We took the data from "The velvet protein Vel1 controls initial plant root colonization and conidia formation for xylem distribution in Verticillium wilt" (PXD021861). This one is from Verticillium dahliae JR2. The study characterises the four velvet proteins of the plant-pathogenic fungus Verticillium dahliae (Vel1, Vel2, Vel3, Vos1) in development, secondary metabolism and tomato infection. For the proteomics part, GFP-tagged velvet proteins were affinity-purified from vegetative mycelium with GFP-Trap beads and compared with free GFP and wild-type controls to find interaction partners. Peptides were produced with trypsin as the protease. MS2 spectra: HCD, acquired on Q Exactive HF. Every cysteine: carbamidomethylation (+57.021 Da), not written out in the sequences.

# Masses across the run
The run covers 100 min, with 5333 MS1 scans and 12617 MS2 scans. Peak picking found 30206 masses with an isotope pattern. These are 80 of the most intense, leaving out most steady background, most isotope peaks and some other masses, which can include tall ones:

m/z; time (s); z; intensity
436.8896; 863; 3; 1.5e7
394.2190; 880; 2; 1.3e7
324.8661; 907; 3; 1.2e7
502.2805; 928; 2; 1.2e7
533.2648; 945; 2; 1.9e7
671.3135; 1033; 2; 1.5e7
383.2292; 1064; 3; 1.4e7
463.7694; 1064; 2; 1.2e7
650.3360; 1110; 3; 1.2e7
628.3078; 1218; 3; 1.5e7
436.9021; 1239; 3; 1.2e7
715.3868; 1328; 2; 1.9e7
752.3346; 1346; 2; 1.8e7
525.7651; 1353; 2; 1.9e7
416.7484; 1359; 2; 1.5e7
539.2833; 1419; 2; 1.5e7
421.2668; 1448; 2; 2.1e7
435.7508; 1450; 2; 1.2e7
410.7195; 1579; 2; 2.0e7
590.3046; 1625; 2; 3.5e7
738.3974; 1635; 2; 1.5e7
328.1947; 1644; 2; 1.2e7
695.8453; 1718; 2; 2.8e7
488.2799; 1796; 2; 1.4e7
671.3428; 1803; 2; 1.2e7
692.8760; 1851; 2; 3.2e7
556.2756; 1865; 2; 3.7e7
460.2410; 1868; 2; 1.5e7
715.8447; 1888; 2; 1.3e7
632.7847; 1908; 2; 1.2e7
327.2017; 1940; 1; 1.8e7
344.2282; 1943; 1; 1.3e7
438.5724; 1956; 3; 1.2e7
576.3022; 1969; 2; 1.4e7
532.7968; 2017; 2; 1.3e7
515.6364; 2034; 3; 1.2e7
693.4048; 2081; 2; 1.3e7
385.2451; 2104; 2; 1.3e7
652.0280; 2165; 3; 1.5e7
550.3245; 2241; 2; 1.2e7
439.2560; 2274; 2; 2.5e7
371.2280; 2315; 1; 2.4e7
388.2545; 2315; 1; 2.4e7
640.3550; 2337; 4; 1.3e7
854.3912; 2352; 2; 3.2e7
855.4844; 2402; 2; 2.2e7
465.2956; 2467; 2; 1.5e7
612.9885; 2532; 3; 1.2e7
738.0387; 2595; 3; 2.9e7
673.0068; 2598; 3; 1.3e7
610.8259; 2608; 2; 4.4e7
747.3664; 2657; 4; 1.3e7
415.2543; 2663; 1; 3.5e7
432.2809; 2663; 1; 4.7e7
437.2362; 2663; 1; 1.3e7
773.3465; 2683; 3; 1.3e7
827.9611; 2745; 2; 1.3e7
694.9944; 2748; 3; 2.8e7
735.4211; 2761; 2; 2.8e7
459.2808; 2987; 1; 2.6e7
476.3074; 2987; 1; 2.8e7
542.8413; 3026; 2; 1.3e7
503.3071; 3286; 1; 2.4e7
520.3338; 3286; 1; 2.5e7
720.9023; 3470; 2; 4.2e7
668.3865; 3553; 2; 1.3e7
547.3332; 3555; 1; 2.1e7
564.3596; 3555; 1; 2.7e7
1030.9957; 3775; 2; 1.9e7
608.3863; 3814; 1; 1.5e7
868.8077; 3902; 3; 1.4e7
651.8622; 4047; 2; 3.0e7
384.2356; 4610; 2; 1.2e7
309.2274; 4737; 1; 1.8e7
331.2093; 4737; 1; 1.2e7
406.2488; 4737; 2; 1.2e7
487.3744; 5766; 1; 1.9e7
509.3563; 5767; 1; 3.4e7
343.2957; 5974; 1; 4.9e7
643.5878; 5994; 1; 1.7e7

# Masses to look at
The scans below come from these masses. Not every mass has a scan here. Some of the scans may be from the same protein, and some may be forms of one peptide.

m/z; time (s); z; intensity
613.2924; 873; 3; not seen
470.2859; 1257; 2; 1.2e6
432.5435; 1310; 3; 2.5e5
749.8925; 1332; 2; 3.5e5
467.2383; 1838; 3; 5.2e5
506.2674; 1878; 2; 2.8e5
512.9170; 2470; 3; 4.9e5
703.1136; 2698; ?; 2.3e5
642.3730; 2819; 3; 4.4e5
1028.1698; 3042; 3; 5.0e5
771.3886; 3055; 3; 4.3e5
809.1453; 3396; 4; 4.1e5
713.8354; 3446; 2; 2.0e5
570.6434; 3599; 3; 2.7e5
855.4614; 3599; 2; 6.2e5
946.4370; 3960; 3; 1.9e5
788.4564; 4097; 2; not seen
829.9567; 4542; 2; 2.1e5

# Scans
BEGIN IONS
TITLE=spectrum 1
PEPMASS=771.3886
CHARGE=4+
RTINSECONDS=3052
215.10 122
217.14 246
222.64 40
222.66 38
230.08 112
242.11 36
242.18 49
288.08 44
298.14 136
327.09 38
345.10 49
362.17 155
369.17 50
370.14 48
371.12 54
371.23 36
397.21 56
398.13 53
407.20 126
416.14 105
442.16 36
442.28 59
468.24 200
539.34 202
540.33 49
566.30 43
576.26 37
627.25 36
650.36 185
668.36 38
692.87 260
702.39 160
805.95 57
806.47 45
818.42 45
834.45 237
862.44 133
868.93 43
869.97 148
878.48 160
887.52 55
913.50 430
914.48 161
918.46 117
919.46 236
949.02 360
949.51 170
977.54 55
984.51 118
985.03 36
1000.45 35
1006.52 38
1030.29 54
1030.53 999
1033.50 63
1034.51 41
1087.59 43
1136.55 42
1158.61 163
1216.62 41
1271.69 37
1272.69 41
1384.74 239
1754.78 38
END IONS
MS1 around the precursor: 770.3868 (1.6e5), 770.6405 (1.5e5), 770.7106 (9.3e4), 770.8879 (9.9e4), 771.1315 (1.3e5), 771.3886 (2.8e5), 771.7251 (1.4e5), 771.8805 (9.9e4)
Peptide matches:
- VDFVDVEYSDENTALPAEEASQNVALKK via the M+1 peak (0.55)
Source protein: glutamine--fructose-6-phosphate transaminase (isomerizing) (BJF96_g2145, A0A2J8DGY3), if the peptide is right
Peak assignments: {"692.87": "y13++", "1384.74": "y13", "362.17": "b3", "215.10": "b2", "887.52": "y8", "576.26": "b5"}

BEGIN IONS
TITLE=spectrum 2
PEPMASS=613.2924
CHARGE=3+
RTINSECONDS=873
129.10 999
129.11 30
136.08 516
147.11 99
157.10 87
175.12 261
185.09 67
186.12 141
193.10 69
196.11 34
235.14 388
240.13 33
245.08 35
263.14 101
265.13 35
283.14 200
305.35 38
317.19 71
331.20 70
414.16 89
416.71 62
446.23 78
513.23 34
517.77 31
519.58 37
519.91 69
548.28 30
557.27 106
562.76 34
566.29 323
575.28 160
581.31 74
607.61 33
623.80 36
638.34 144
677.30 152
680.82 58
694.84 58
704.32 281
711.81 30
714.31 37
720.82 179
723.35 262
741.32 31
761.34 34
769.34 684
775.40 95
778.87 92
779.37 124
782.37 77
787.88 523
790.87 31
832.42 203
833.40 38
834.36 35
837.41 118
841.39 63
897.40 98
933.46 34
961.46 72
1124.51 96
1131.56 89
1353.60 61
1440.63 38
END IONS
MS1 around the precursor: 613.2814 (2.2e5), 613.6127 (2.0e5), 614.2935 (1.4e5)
Peptide matches:
- GVTGYNDPTGTHGPHATR (0.85)
- GVTGYNDPTTGHGPHATR (0.10)
The peaks leave doubt about the order of one residue pair.
Source protein: Uncharacterized protein (BJF96_g519, A0AA44WRB0)
Peak assignments for the first candidate: {"129.10": "a2", "136.08": "imm(Y)", "566.29": "y11++", "175.12": "y1", "638.34": "y6", "557.27": "y11-H2O++", "775.40": "y7", "1131.56": "y11", "157.10": "b2", "841.39": "y16++", "680.82": "y13++", "623.80": "y12++", "933.46": "y9", "240.13": "b3-H2O", "607.61": "precursor-NH3+++", "517.77": "y10++", "790.87": "y15++", "129.11": "imm(R)"}

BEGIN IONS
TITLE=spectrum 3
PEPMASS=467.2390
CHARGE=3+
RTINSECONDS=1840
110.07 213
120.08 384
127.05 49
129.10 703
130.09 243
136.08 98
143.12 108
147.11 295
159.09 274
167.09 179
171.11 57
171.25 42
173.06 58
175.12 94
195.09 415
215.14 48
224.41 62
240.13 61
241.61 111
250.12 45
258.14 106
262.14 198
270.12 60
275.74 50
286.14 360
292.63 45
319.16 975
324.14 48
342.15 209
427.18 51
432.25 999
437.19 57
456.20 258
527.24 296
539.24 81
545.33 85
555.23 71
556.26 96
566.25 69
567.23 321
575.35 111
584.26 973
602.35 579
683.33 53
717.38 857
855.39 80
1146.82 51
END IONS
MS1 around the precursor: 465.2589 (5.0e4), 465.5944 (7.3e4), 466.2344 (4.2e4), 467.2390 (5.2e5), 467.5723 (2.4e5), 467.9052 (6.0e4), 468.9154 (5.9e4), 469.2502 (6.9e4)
Peptide matches:
- GHFNAGVDGLLGDK (0.99)
Source protein: Uncharacterized protein (BJF96_g519, A0AA44WRB0)
Peak assignments: {"432.25": "y4", "319.16": "y3", "584.26": "b6", "717.38": "y7", "129.10": "y1-H2O", "602.35": "y6", "195.09": "b2", "120.08": "imm(F)", "286.14": "int. DGL", "567.23": "b6-NH3", "527.24": "b5", "147.11": "y1", "456.20": "b4", "130.09": "y1-NH3", "110.07": "imm(H)", "342.15": "b3", "262.14": "y2", "167.09": "a2", "143.12": "int. GL-CO", "556.26": "a6", "545.33": "y5", "566.25": "b6-H2O", "173.06": "int. DG", "171.11": "int. GL", "683.33": "b7", "324.14": "b3-H2O", "292.63": "b6++"}

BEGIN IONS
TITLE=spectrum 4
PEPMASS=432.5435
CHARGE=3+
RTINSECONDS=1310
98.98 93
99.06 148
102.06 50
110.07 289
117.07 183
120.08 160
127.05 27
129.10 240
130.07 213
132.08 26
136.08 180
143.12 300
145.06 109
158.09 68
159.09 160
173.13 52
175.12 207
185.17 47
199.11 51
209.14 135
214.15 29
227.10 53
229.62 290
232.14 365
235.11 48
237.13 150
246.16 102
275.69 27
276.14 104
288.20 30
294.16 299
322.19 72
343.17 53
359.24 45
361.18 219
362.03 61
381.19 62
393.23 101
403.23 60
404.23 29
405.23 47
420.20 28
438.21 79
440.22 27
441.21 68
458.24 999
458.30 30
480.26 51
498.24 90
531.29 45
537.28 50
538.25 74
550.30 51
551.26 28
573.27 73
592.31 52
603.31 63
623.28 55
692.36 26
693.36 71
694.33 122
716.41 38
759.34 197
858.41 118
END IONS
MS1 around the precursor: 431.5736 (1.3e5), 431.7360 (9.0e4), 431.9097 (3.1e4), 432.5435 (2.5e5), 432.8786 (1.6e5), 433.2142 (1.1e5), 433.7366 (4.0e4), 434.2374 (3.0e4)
Peptide matches:
- GSGVHVWDPEGR (0.99)
Source protein: Ornithine aminotransferase (BJF96_g1823, A0A2J8F4Y4)
Peak assignments: {"458.24": "y4", "232.14": "y2", "294.16": "int. GVH", "229.62": "y4++", "110.07": "imm(H)", "361.18": "y3", "175.12": "y1", "759.34": "y6", "117.07": "a2", "159.09": "imm(W)", "237.13": "int. VH", "209.14": "int. VH-CO", "858.41": "y7", "145.06": "b2", "393.23": "int. GVHV", "498.24": "y8++", "438.21": "b5", "573.27": "y5", "158.09": "y1-NH3", "441.21": "y4-NH3", "381.19": "int. SGVH", "343.17": "y3-H2O", "227.10": "int. PE", "199.11": "int. PE-CO", "537.28": "b6", "102.06": "imm(E)", "420.20": "b5-H2O", "440.22": "y4-H2O", "127.05": "b2-H2O"}

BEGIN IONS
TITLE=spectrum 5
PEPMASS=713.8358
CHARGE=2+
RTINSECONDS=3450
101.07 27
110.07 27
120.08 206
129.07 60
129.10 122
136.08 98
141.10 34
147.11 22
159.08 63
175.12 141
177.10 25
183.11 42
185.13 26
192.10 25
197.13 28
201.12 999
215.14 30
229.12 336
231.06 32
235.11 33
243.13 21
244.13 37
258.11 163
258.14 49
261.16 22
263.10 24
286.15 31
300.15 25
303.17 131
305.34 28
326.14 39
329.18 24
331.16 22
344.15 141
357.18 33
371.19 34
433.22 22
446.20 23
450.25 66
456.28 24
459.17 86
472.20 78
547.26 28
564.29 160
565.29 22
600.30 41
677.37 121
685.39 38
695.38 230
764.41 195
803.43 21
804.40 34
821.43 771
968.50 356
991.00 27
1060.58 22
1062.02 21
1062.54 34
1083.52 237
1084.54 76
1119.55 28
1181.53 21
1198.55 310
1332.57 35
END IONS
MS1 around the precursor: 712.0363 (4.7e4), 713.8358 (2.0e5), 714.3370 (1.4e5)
Peptide matches:
- DLDDFGSLNFQR (0.99)
Source protein: Haloacid dehalogenase (BJF96_g7239, A0A2J8D1H9)
Peak assignments: {"201.12": "a2", "821.43": "y7", "968.50": "y8", "229.12": "b2", "1198.55": "y10", "1083.52": "y9", "120.08": "imm(F)", "764.41": "y6", "564.29": "y4", "344.15": "b3", "175.12": "y1", "303.17": "y2", "677.37": "y5", "459.17": "b4", "450.25": "y3", "326.14": "b3-H2O", "804.40": "y7-NH3", "235.11": "int. DF-CO", "231.06": "int. DD", "286.15": "y2-NH3", "547.26": "y4-NH3", "101.07": "imm(Q)", "263.10": "int. DF", "433.22": "y3-NH3", "1181.53": "y10-NH3"}

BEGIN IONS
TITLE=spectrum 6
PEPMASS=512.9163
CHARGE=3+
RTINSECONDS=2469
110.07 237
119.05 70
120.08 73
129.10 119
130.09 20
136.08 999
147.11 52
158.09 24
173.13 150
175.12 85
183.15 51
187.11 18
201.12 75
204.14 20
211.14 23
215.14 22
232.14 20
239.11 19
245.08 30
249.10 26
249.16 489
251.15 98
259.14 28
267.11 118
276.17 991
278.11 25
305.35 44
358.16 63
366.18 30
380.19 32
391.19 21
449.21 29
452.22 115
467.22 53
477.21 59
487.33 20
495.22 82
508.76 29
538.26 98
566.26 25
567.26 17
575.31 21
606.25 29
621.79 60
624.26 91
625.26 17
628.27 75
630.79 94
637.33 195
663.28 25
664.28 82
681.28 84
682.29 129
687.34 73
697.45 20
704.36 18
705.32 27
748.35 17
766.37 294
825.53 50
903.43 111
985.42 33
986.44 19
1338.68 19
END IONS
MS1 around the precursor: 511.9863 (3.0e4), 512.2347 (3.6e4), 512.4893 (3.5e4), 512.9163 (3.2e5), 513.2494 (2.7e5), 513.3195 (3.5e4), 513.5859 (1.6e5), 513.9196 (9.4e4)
Peptide matches:
- YIEDLHEVFDTR (0.99)
Source protein: 4-aminobutyrate aminotransferase (BJF96_g4527, A0AA44WIH1)
Peak assignments: {"136.08": "imm(Y)", "276.17": "y2", "249.16": "a2", "766.37": "y6", "110.07": "imm(H)", "637.33": "y5", "267.11": "int. HE", "452.22": "y7++", "903.43": "y7", "538.26": "y4", "251.15": "int. LH", "630.79": "y10++", "175.12": "y1", "495.22": "int. EDLH", "120.08": "imm(F)", "687.34": "y11++", "358.16": "int. IED", "621.79": "y10-H2O++", "380.19": "int. LHE", "366.18": "int. DLH", "245.08": "int. ED", "508.76": "y8++", "259.14": "b2-H2O", "249.10": "int. HE-H2O", "158.09": "y1-NH3", "391.19": "y3", "239.11": "int. HE-CO"}

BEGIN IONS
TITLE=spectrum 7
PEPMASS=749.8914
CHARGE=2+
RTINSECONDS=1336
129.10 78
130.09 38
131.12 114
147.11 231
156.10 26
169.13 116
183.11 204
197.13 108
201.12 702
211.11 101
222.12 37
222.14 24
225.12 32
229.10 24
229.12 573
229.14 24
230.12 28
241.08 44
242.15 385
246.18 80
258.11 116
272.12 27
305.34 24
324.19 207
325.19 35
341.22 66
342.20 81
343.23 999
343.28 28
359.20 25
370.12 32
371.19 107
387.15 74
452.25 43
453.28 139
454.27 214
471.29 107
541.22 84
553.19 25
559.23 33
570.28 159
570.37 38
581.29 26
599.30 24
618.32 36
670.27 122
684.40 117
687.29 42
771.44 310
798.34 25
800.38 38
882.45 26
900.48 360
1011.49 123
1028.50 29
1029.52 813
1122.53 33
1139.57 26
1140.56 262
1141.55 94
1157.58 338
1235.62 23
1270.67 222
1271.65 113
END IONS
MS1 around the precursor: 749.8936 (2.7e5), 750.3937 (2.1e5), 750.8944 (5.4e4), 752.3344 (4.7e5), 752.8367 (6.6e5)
Peptide matches:
- EVLQEESNVQPVK (0.99)
Source protein: Serine/threonine-protein phosphatase (VDGE_00542, A0A444S8Y0)
Peak assignments: {"343.23": "y3", "1029.52": "y9", "201.12": "a2", "229.12": "b2", "242.15": "int. LQ", "900.48": "y8", "1157.58": "y10", "771.44": "y7", "1140.56": "y10-NH3", "147.11": "y1", "1270.67": "y11", "454.27": "y4-NH3", "324.19": "b3-H2O", "570.28": "y10-H2O++", "453.28": "y4-H2O", "684.40": "y6", "169.13": "int. PV-CO", "258.11": "int. QE", "197.13": "int. PV", "371.19": "int. LQE", "471.29": "y4", "211.11": "b2-H2O", "342.20": "b3", "246.18": "y2", "129.10": "y1-H2O", "387.15": "int. QEE", "341.22": "int. VLQ", "452.25": "b4-H2O", "130.09": "y1-NH3", "325.19": "int. VQP", "1028.50": "b9", "581.29": "b5-H2O", "1139.57": "y10-H2O", "599.30": "b5"}

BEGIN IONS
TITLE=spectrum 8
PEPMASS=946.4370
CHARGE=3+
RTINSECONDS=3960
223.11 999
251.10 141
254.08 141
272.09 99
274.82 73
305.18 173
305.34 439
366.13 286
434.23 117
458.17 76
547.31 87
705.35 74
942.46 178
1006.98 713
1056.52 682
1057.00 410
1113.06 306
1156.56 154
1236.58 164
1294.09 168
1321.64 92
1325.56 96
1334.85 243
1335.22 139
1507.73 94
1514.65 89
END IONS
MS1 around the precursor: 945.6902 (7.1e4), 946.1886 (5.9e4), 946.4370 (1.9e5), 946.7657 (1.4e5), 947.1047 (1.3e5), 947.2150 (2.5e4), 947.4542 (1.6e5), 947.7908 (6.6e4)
Peptide matches:
- SYDCSLVESTTSWLFDRNEIEGTK (0.90)
Source protein: Peptidase M24 domain-containing protein (BJF96_g1723, A0AA44WSH2)
Peak assignments: {"223.11": "a2", "1006.98": "y17++", "1056.52": "y18++", "1113.06": "y19++", "366.13": "b3", "942.46": "y16++", "305.18": "y3", "1294.09": "y22++", "1236.58": "y21++", "1156.56": "y20++", "251.10": "b2", "434.23": "y4", "1507.73": "y12", "547.31": "y5"}

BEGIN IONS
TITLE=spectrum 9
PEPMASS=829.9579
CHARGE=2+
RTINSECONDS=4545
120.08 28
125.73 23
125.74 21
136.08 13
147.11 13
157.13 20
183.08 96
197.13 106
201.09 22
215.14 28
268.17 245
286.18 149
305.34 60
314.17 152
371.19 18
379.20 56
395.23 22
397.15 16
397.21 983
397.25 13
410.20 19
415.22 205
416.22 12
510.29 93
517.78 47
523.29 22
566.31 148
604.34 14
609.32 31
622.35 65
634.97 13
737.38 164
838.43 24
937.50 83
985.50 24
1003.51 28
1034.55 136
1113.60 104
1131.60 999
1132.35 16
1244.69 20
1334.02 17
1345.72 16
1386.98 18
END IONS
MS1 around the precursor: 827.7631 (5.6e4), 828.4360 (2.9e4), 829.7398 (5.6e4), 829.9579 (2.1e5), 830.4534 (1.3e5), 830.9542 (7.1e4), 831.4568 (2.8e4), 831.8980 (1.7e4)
Peptide matches:
- (ac)-SAITIPPGGTIVDTFK (0.99)
Source protein: Glycolipid transfer protein domain-containing protein (BJF96_g5404, A0A2J8CS32)
Peak assignments: {"1131.60": "y11", "397.21": "b4-H2O", "415.22": "b4", "314.17": "b3", "286.18": "a3", "566.31": "y11++", "1034.55": "y10", "197.13": "int. IT-H2O", "1113.60": "y11-H2O", "183.08": "b2-H2O", "510.29": "b5-H2O", "937.50": "b10", "517.78": "y10++", "609.32": "y5", "120.08": "imm(F)", "215.14": "int. IT", "395.23": "y3", "201.09": "b2", "523.29": "int. PPGGTI", "1244.69": "y12", "410.20": "int. PPGGT", "147.11": "y1"}

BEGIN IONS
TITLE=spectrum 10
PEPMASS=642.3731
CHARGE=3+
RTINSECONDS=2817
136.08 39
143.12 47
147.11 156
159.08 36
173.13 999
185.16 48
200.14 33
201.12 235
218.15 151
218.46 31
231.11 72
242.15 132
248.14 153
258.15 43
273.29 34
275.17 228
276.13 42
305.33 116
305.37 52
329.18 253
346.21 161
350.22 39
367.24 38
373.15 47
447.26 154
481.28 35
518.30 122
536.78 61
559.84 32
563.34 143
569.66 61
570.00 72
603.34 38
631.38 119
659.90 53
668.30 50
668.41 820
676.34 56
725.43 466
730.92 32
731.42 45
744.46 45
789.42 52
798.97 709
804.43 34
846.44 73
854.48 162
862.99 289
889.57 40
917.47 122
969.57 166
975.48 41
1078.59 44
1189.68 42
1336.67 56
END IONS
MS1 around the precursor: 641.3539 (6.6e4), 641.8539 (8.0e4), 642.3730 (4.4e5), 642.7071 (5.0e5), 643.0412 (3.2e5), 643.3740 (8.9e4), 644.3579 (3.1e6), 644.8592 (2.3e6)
Peptide matches:
- SLQFNPLRPQILATAGAK (0.99)
Source protein: Protein transport protein SEC31 (BJF96_g218, A0AA45ARQ3)
Peak assignments: {"173.13": "a2", "668.41": "y13++", "798.97": "y15++", "725.43": "y14++", "862.99": "y16++", "329.18": "b3", "201.12": "b2", "275.17": "y3", "969.57": "y10", "854.48": "b16++", "346.21": "y4", "147.11": "y1", "447.26": "y5", "248.14": "int. QF-CO", "218.15": "y2", "563.34": "y11++", "242.15": "int. LQ", "518.30": "y6", "631.38": "y7", "659.90": "y13-NH3++", "744.46": "y8", "731.42": "b13-NH3++", "258.15": "y3-NH3", "276.13": "int. QF", "367.24": "int. PLR", "481.28": "int. NPLR", "200.14": "y2-H2O", "730.92": "b13-H2O++"}

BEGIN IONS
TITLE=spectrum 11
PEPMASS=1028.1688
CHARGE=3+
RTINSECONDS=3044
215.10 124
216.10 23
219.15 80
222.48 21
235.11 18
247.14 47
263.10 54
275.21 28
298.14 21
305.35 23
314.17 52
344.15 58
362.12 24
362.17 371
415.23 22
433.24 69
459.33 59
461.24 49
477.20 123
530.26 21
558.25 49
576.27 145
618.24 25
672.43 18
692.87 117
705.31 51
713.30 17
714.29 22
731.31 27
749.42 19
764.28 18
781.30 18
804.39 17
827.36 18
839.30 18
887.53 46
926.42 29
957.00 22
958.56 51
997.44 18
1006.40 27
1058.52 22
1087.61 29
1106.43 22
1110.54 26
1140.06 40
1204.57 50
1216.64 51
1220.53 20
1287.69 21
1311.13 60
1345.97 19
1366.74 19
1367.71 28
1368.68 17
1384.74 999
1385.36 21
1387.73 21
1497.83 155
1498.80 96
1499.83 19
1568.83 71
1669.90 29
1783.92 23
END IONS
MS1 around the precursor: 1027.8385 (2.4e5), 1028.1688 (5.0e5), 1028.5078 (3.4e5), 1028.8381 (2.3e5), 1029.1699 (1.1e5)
Peptide matches:
- VDFVDVEYSDEN(deam)TALPAEEASQNVALKK (0.70)
- VDFVDVEYSDENTALPAEEASQNVALKK via the M+1 peak (0.10)
Deamidation and a 13C precursor both add about 1 Da.
Source protein: glutamine--fructose-6-phosphate transaminase (isomerizing) (BJF96_g2145, A0A2J8DGY3), if the peptide is right
Peak assignments for the first candidate: {"1384.74": "y13", "362.17": "b3", "1497.83": "y14", "576.27": "b5", "215.10": "b2", "477.20": "int. DFVD", "692.87": "y13++", "219.15": "int. FV-CO", "1568.83": "y15", "433.24": "a4", "459.33": "y4", "344.15": "int. DVE", "263.10": "int. DF", "314.17": "int. VDV", "958.56": "y9", "1216.64": "y11", "1204.57": "y22++", "461.24": "b4", "558.25": "b5-H2O", "247.14": "int. FV", "887.53": "y8", "1140.06": "y21++", "1669.90": "y16", "1087.61": "y10", "275.21": "y2", "1367.71": "y13-NH3", "216.10": "int. SQ", "1058.52": "y20++", "1287.69": "y12", "298.14": "int. PAE", "1366.74": "y13-H2O", "749.42": "y14++", "235.11": "int. DF-CO", "672.43": "y6", "804.39": "b7"}

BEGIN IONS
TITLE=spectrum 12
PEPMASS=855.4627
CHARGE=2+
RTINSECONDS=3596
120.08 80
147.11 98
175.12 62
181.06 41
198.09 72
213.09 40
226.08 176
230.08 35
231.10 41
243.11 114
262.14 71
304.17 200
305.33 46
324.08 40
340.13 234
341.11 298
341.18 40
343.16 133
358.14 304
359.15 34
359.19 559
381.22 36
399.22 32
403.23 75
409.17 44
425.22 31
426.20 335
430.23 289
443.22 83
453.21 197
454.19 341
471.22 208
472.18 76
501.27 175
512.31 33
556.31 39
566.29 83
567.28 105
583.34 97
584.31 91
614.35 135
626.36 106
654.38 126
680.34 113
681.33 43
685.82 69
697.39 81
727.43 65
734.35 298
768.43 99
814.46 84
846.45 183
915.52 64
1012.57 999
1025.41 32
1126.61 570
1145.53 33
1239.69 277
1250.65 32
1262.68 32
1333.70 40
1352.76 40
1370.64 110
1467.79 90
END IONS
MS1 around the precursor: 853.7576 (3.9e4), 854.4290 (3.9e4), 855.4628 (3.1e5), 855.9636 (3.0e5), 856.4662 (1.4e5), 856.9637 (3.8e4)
Peptide matches:
- QNDLLNPTSLLAAPDK (0.99)
Source protein: glutamine--fructose-6-phosphate transaminase (isomerizing) (BJF96_g2145, A0A2J8DGY3)
Peak assignments: {"1012.57": "y10", "1126.61": "y11", "359.19": "y3", "454.19": "b4-NH3", "358.14": "b3", "341.11": "b3-NH3", "430.23": "y4", "1239.69": "y12", "340.13": "b3-H2O", "471.22": "b4", "453.21": "b4-H2O", "846.45": "precursor-H2O++", "226.08": "b2-NH3", "501.27": "y5", "614.35": "y6", "343.16": "int. NDL", "243.11": "b2", "680.34": "b6-H2O", "567.28": "b5-NH3", "147.11": "y1", "583.34": "int. PTSLLA", "584.31": "b5", "1467.79": "y14", "814.46": "y8", "566.29": "b5-H2O", "443.22": "a4", "262.14": "y2", "727.43": "y7", "915.52": "y9", "681.33": "b6-NH3", "213.09": "int. PD", "341.18": "y3-H2O", "1333.70": "b13-H2O", "1352.76": "y13", "556.31": "a5", "230.08": "int. ND", "512.31": "int. PTSLL", "399.22": "y8-NH3++", "1262.68": "b12-H2O"}

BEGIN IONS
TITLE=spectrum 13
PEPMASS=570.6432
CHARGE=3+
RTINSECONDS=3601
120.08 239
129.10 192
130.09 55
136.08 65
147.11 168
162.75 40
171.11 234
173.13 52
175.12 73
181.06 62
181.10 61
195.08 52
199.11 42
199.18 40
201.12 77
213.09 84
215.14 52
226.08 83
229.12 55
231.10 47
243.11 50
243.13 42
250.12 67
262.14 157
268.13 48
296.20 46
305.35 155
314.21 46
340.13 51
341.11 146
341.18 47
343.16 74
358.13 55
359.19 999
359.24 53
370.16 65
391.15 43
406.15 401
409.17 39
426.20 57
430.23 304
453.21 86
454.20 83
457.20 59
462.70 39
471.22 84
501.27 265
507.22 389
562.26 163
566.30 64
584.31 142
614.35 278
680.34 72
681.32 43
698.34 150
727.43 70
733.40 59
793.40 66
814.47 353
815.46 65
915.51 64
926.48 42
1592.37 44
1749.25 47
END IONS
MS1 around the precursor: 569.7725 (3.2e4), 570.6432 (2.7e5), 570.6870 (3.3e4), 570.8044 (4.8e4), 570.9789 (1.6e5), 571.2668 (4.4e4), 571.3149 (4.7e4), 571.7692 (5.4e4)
The same neutral mass as scan 12, at another charge and at about the same time. Recurring here: that scan's y2, y3, y4, y5, y6, y7, y8 and y9.
Peptide matches:
- QNDLLNPTSLLAAPDK (0.99)
Source protein: glutamine--fructose-6-phosphate transaminase (isomerizing) (BJF96_g2145, A0A2J8DGY3)
Peak assignments: {"359.19": "y3", "814.47": "y8", "430.23": "y4", "614.35": "y6", "501.27": "y5", "171.11": "int. PT-CO", "129.10": "y1-H2O", "147.11": "y1", "262.14": "y2", "698.34": "b6", "341.11": "b3-NH3", "584.31": "b5", "453.21": "b4-H2O", "213.09": "int. PD", "471.22": "b4", "226.08": "b2-NH3", "454.20": "b4-NH3", "201.12": "int. SL", "343.16": "int. NDL", "680.34": "b6-H2O", "727.43": "y7", "566.30": "b5-H2O", "915.51": "y9", "181.10": "int. PT-H2O", "358.13": "b3", "229.12": "int. DL", "130.09": "y1-NH3", "173.13": "int. SL-CO", "340.13": "b3-H2O", "243.11": "b2", "341.18": "y3-H2O", "296.20": "int. SLL-H2O", "314.21": "int. SLL", "681.32": "b6-NH3", "199.11": "int. PT"}

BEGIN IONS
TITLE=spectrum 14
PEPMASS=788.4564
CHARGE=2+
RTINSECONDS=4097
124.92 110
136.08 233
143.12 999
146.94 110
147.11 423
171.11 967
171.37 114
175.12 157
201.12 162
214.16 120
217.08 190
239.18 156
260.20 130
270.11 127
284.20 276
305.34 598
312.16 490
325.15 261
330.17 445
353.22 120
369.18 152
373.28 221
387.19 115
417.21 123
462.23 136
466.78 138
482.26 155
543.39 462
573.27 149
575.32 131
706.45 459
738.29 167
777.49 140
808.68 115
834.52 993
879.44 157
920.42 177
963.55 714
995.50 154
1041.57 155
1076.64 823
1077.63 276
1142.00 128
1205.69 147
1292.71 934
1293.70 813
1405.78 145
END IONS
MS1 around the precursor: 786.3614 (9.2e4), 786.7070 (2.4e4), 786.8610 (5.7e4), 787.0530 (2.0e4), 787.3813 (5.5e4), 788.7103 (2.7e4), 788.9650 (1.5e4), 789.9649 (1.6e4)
Peptide matches:
- AVISELEGAYGLLIK (0.99)
Source protein: glutamine--fructose-6-phosphate transaminase (isomerizing) (BJF96_g2145, A0A2J8DGY3)
Peak assignments: {"143.12": "a2", "834.52": "y8", "171.11": "b2", "1292.71": "y12", "1076.64": "y10", "963.55": "y9", "312.16": "int. ISE-H2O", "543.39": "y5", "706.45": "y6", "330.17": "int. ISE", "147.11": "y1", "284.20": "b3", "136.08": "imm(Y)", "373.28": "y3", "217.08": "int. SE", "201.12": "int. IS", "482.26": "b5-H2O", "1205.69": "y11", "1405.78": "y13", "777.49": "y7", "260.20": "y2", "353.22": "b4-H2O"}

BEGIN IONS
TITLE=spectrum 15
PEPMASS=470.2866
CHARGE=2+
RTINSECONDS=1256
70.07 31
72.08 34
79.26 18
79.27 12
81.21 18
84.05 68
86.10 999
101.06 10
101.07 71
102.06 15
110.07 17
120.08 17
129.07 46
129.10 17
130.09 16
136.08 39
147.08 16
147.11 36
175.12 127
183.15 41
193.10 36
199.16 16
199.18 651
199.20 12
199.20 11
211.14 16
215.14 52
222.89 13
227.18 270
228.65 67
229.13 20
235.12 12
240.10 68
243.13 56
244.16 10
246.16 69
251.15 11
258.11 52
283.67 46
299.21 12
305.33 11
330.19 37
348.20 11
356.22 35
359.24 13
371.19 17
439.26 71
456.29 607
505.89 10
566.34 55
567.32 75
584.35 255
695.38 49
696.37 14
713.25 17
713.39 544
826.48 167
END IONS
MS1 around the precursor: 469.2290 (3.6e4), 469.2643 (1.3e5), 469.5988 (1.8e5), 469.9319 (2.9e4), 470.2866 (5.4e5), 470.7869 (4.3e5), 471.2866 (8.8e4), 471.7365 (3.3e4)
Peptide matches:
- ILEQPIAR (0.99)
Source protein: Peptidase M24 domain-containing protein (BJF96_g1723, A0AA44WSH2)
Peak assignments: {"86.10": "imm(L/I)", "199.18": "a2", "456.29": "y4", "713.39": "y6", "227.18": "b2", "584.35": "y5", "826.48": "y7", "175.12": "y1", "567.32": "y5-NH3", "439.26": "y4-NH3", "101.07": "imm(Q)", "246.16": "y2", "84.05": "imm(E-H2O)", "240.10": "int. EQ-H2O", "228.65": "y4++", "243.13": "int. LE", "215.14": "int. LE-CO", "258.11": "int. EQ", "695.38": "y6-H2O", "183.15": "int. PI-CO", "356.22": "b3", "70.07": "imm(P)", "229.13": "y2-NH3", "371.19": "int. LEQ", "211.14": "int. PI", "102.06": "imm(E)", "696.37": "y6-NH3", "359.24": "y3", "348.20": "y6-H2O++"}

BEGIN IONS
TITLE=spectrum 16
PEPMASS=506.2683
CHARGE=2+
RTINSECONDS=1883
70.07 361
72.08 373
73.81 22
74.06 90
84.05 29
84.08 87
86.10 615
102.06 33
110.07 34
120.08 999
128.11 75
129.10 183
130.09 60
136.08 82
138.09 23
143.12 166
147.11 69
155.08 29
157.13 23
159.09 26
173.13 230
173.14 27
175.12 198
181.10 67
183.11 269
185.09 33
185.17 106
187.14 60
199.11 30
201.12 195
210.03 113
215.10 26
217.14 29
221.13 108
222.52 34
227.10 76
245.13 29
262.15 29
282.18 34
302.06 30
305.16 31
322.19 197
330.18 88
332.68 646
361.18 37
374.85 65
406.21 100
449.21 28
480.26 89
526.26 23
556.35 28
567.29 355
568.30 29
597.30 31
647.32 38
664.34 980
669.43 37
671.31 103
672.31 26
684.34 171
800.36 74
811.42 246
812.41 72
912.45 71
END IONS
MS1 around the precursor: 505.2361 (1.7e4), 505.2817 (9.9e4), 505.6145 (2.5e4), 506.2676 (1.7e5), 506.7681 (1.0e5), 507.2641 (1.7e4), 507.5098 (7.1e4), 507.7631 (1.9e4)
Peptide matches:
- VTFPSGTFR (0.99)
Source protein: Subtilisin-like serine protease (Q6QUX6)
Peak assignments: {"120.08": "imm(F)", "664.34": "y6", "332.68": "y6++", "72.08": "imm(V)", "70.07": "imm(P)", "567.29": "y5", "183.11": "b2-H2O", "811.42": "y7", "173.13": "a2", "175.12": "y1", "322.19": "y2", "201.12": "b2", "406.21": "y7++", "74.06": "imm(T)", "480.26": "y4", "330.18": "b3-H2O", "912.45": "y8", "647.32": "y6-NH3", "185.09": "int. PS", "305.16": "y2-NH3", "245.13": "int. FP", "217.14": "int. FP-CO"}

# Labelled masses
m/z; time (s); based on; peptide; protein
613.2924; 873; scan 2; GVTGYNDPTGTHGPHATR; Uncharacterized protein (A0AA44WRB0)
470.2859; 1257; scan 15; ILEQPIAR; Peptidase M24 domain-containing protein (A0AA44WSH2)
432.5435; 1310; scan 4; GSGVHVWDPEGR; Ornithine aminotransferase (A0A2J8F4Y4)
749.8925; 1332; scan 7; EVLQEESNVQPVK; Serine/threonine-protein phosphatase (A0A444S8Y0)
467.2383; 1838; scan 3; GHFNAGVDGLLGDK; Uncharacterized protein (A0AA44WRB0)
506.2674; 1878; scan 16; VTFPSGTFR; Subtilisin-like serine protease (Q6QUX6)
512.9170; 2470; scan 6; YIEDLHEVFDTR; 4-aminobutyrate aminotransferase (A0AA44WIH1)
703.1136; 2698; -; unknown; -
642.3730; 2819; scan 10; SLQFNPLRPQILATAGAK; Protein transport protein SEC31 (A0AA45ARQ3)
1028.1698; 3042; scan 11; VDFVDVEYSDEN(deam)TALPAEEASQNVALKK (uncertain); glutamine--fructose-6-phosphate transaminase (isomerizing) (A0A2J8DGY3), if the peptide is right
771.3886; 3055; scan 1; VDFVDVEYSDENTALPAEEASQNVALKK via the M+1 peak (uncertain); glutamine--fructose-6-phosphate transaminase (isomerizing) (A0A2J8DGY3), if the peptide is right
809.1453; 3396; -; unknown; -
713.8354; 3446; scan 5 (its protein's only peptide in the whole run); DLDDFGSLNFQR; Haloacid dehalogenase (A0A2J8D1H9) (rests on one peptide)
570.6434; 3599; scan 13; QNDLLNPTSLLAAPDK; glutamine--fructose-6-phosphate transaminase (isomerizing) (A0A2J8DGY3)
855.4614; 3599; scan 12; QNDLLNPTSLLAAPDK; glutamine--fructose-6-phosphate transaminase (isomerizing) (A0A2J8DGY3)
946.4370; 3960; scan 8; SYDCSLVESTTSWLFDRNEIEGTK; Peptidase M24 domain-containing protein (A0AA44WSH2)
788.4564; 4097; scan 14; AVISELEGAYGLLIK; glutamine--fructose-6-phosphate transaminase (isomerizing) (A0A2J8DGY3)
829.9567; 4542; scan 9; (ac)-SAITIPPGGTIVDTFK; Glycolipid transfer protein domain-containing protein (A0A2J8CS32)

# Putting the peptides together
- Scans 2 and 3: 2 peptides of Uncharacterized protein (BJF96_g519, A0AA44WRB0). These scans cover residues 74-91 and 192-205 of its 243 residues.
- Scans 8 and 15: 2 peptides of Peptidase M24 domain-containing protein (BJF96_g1723, A0AA44WSH2). These scans cover residues 193-216 and 371-378 of its 413 residues.
- Scans 12, 13 and 14: 2 peptides of glutamine--fructose-6-phosphate transaminase (isomerizing) (BJF96_g2145, A0A2J8DGY3). These scans cover residues 166-180 and 237-252 of its 700 residues. Scans 1 and 11 may belong here too.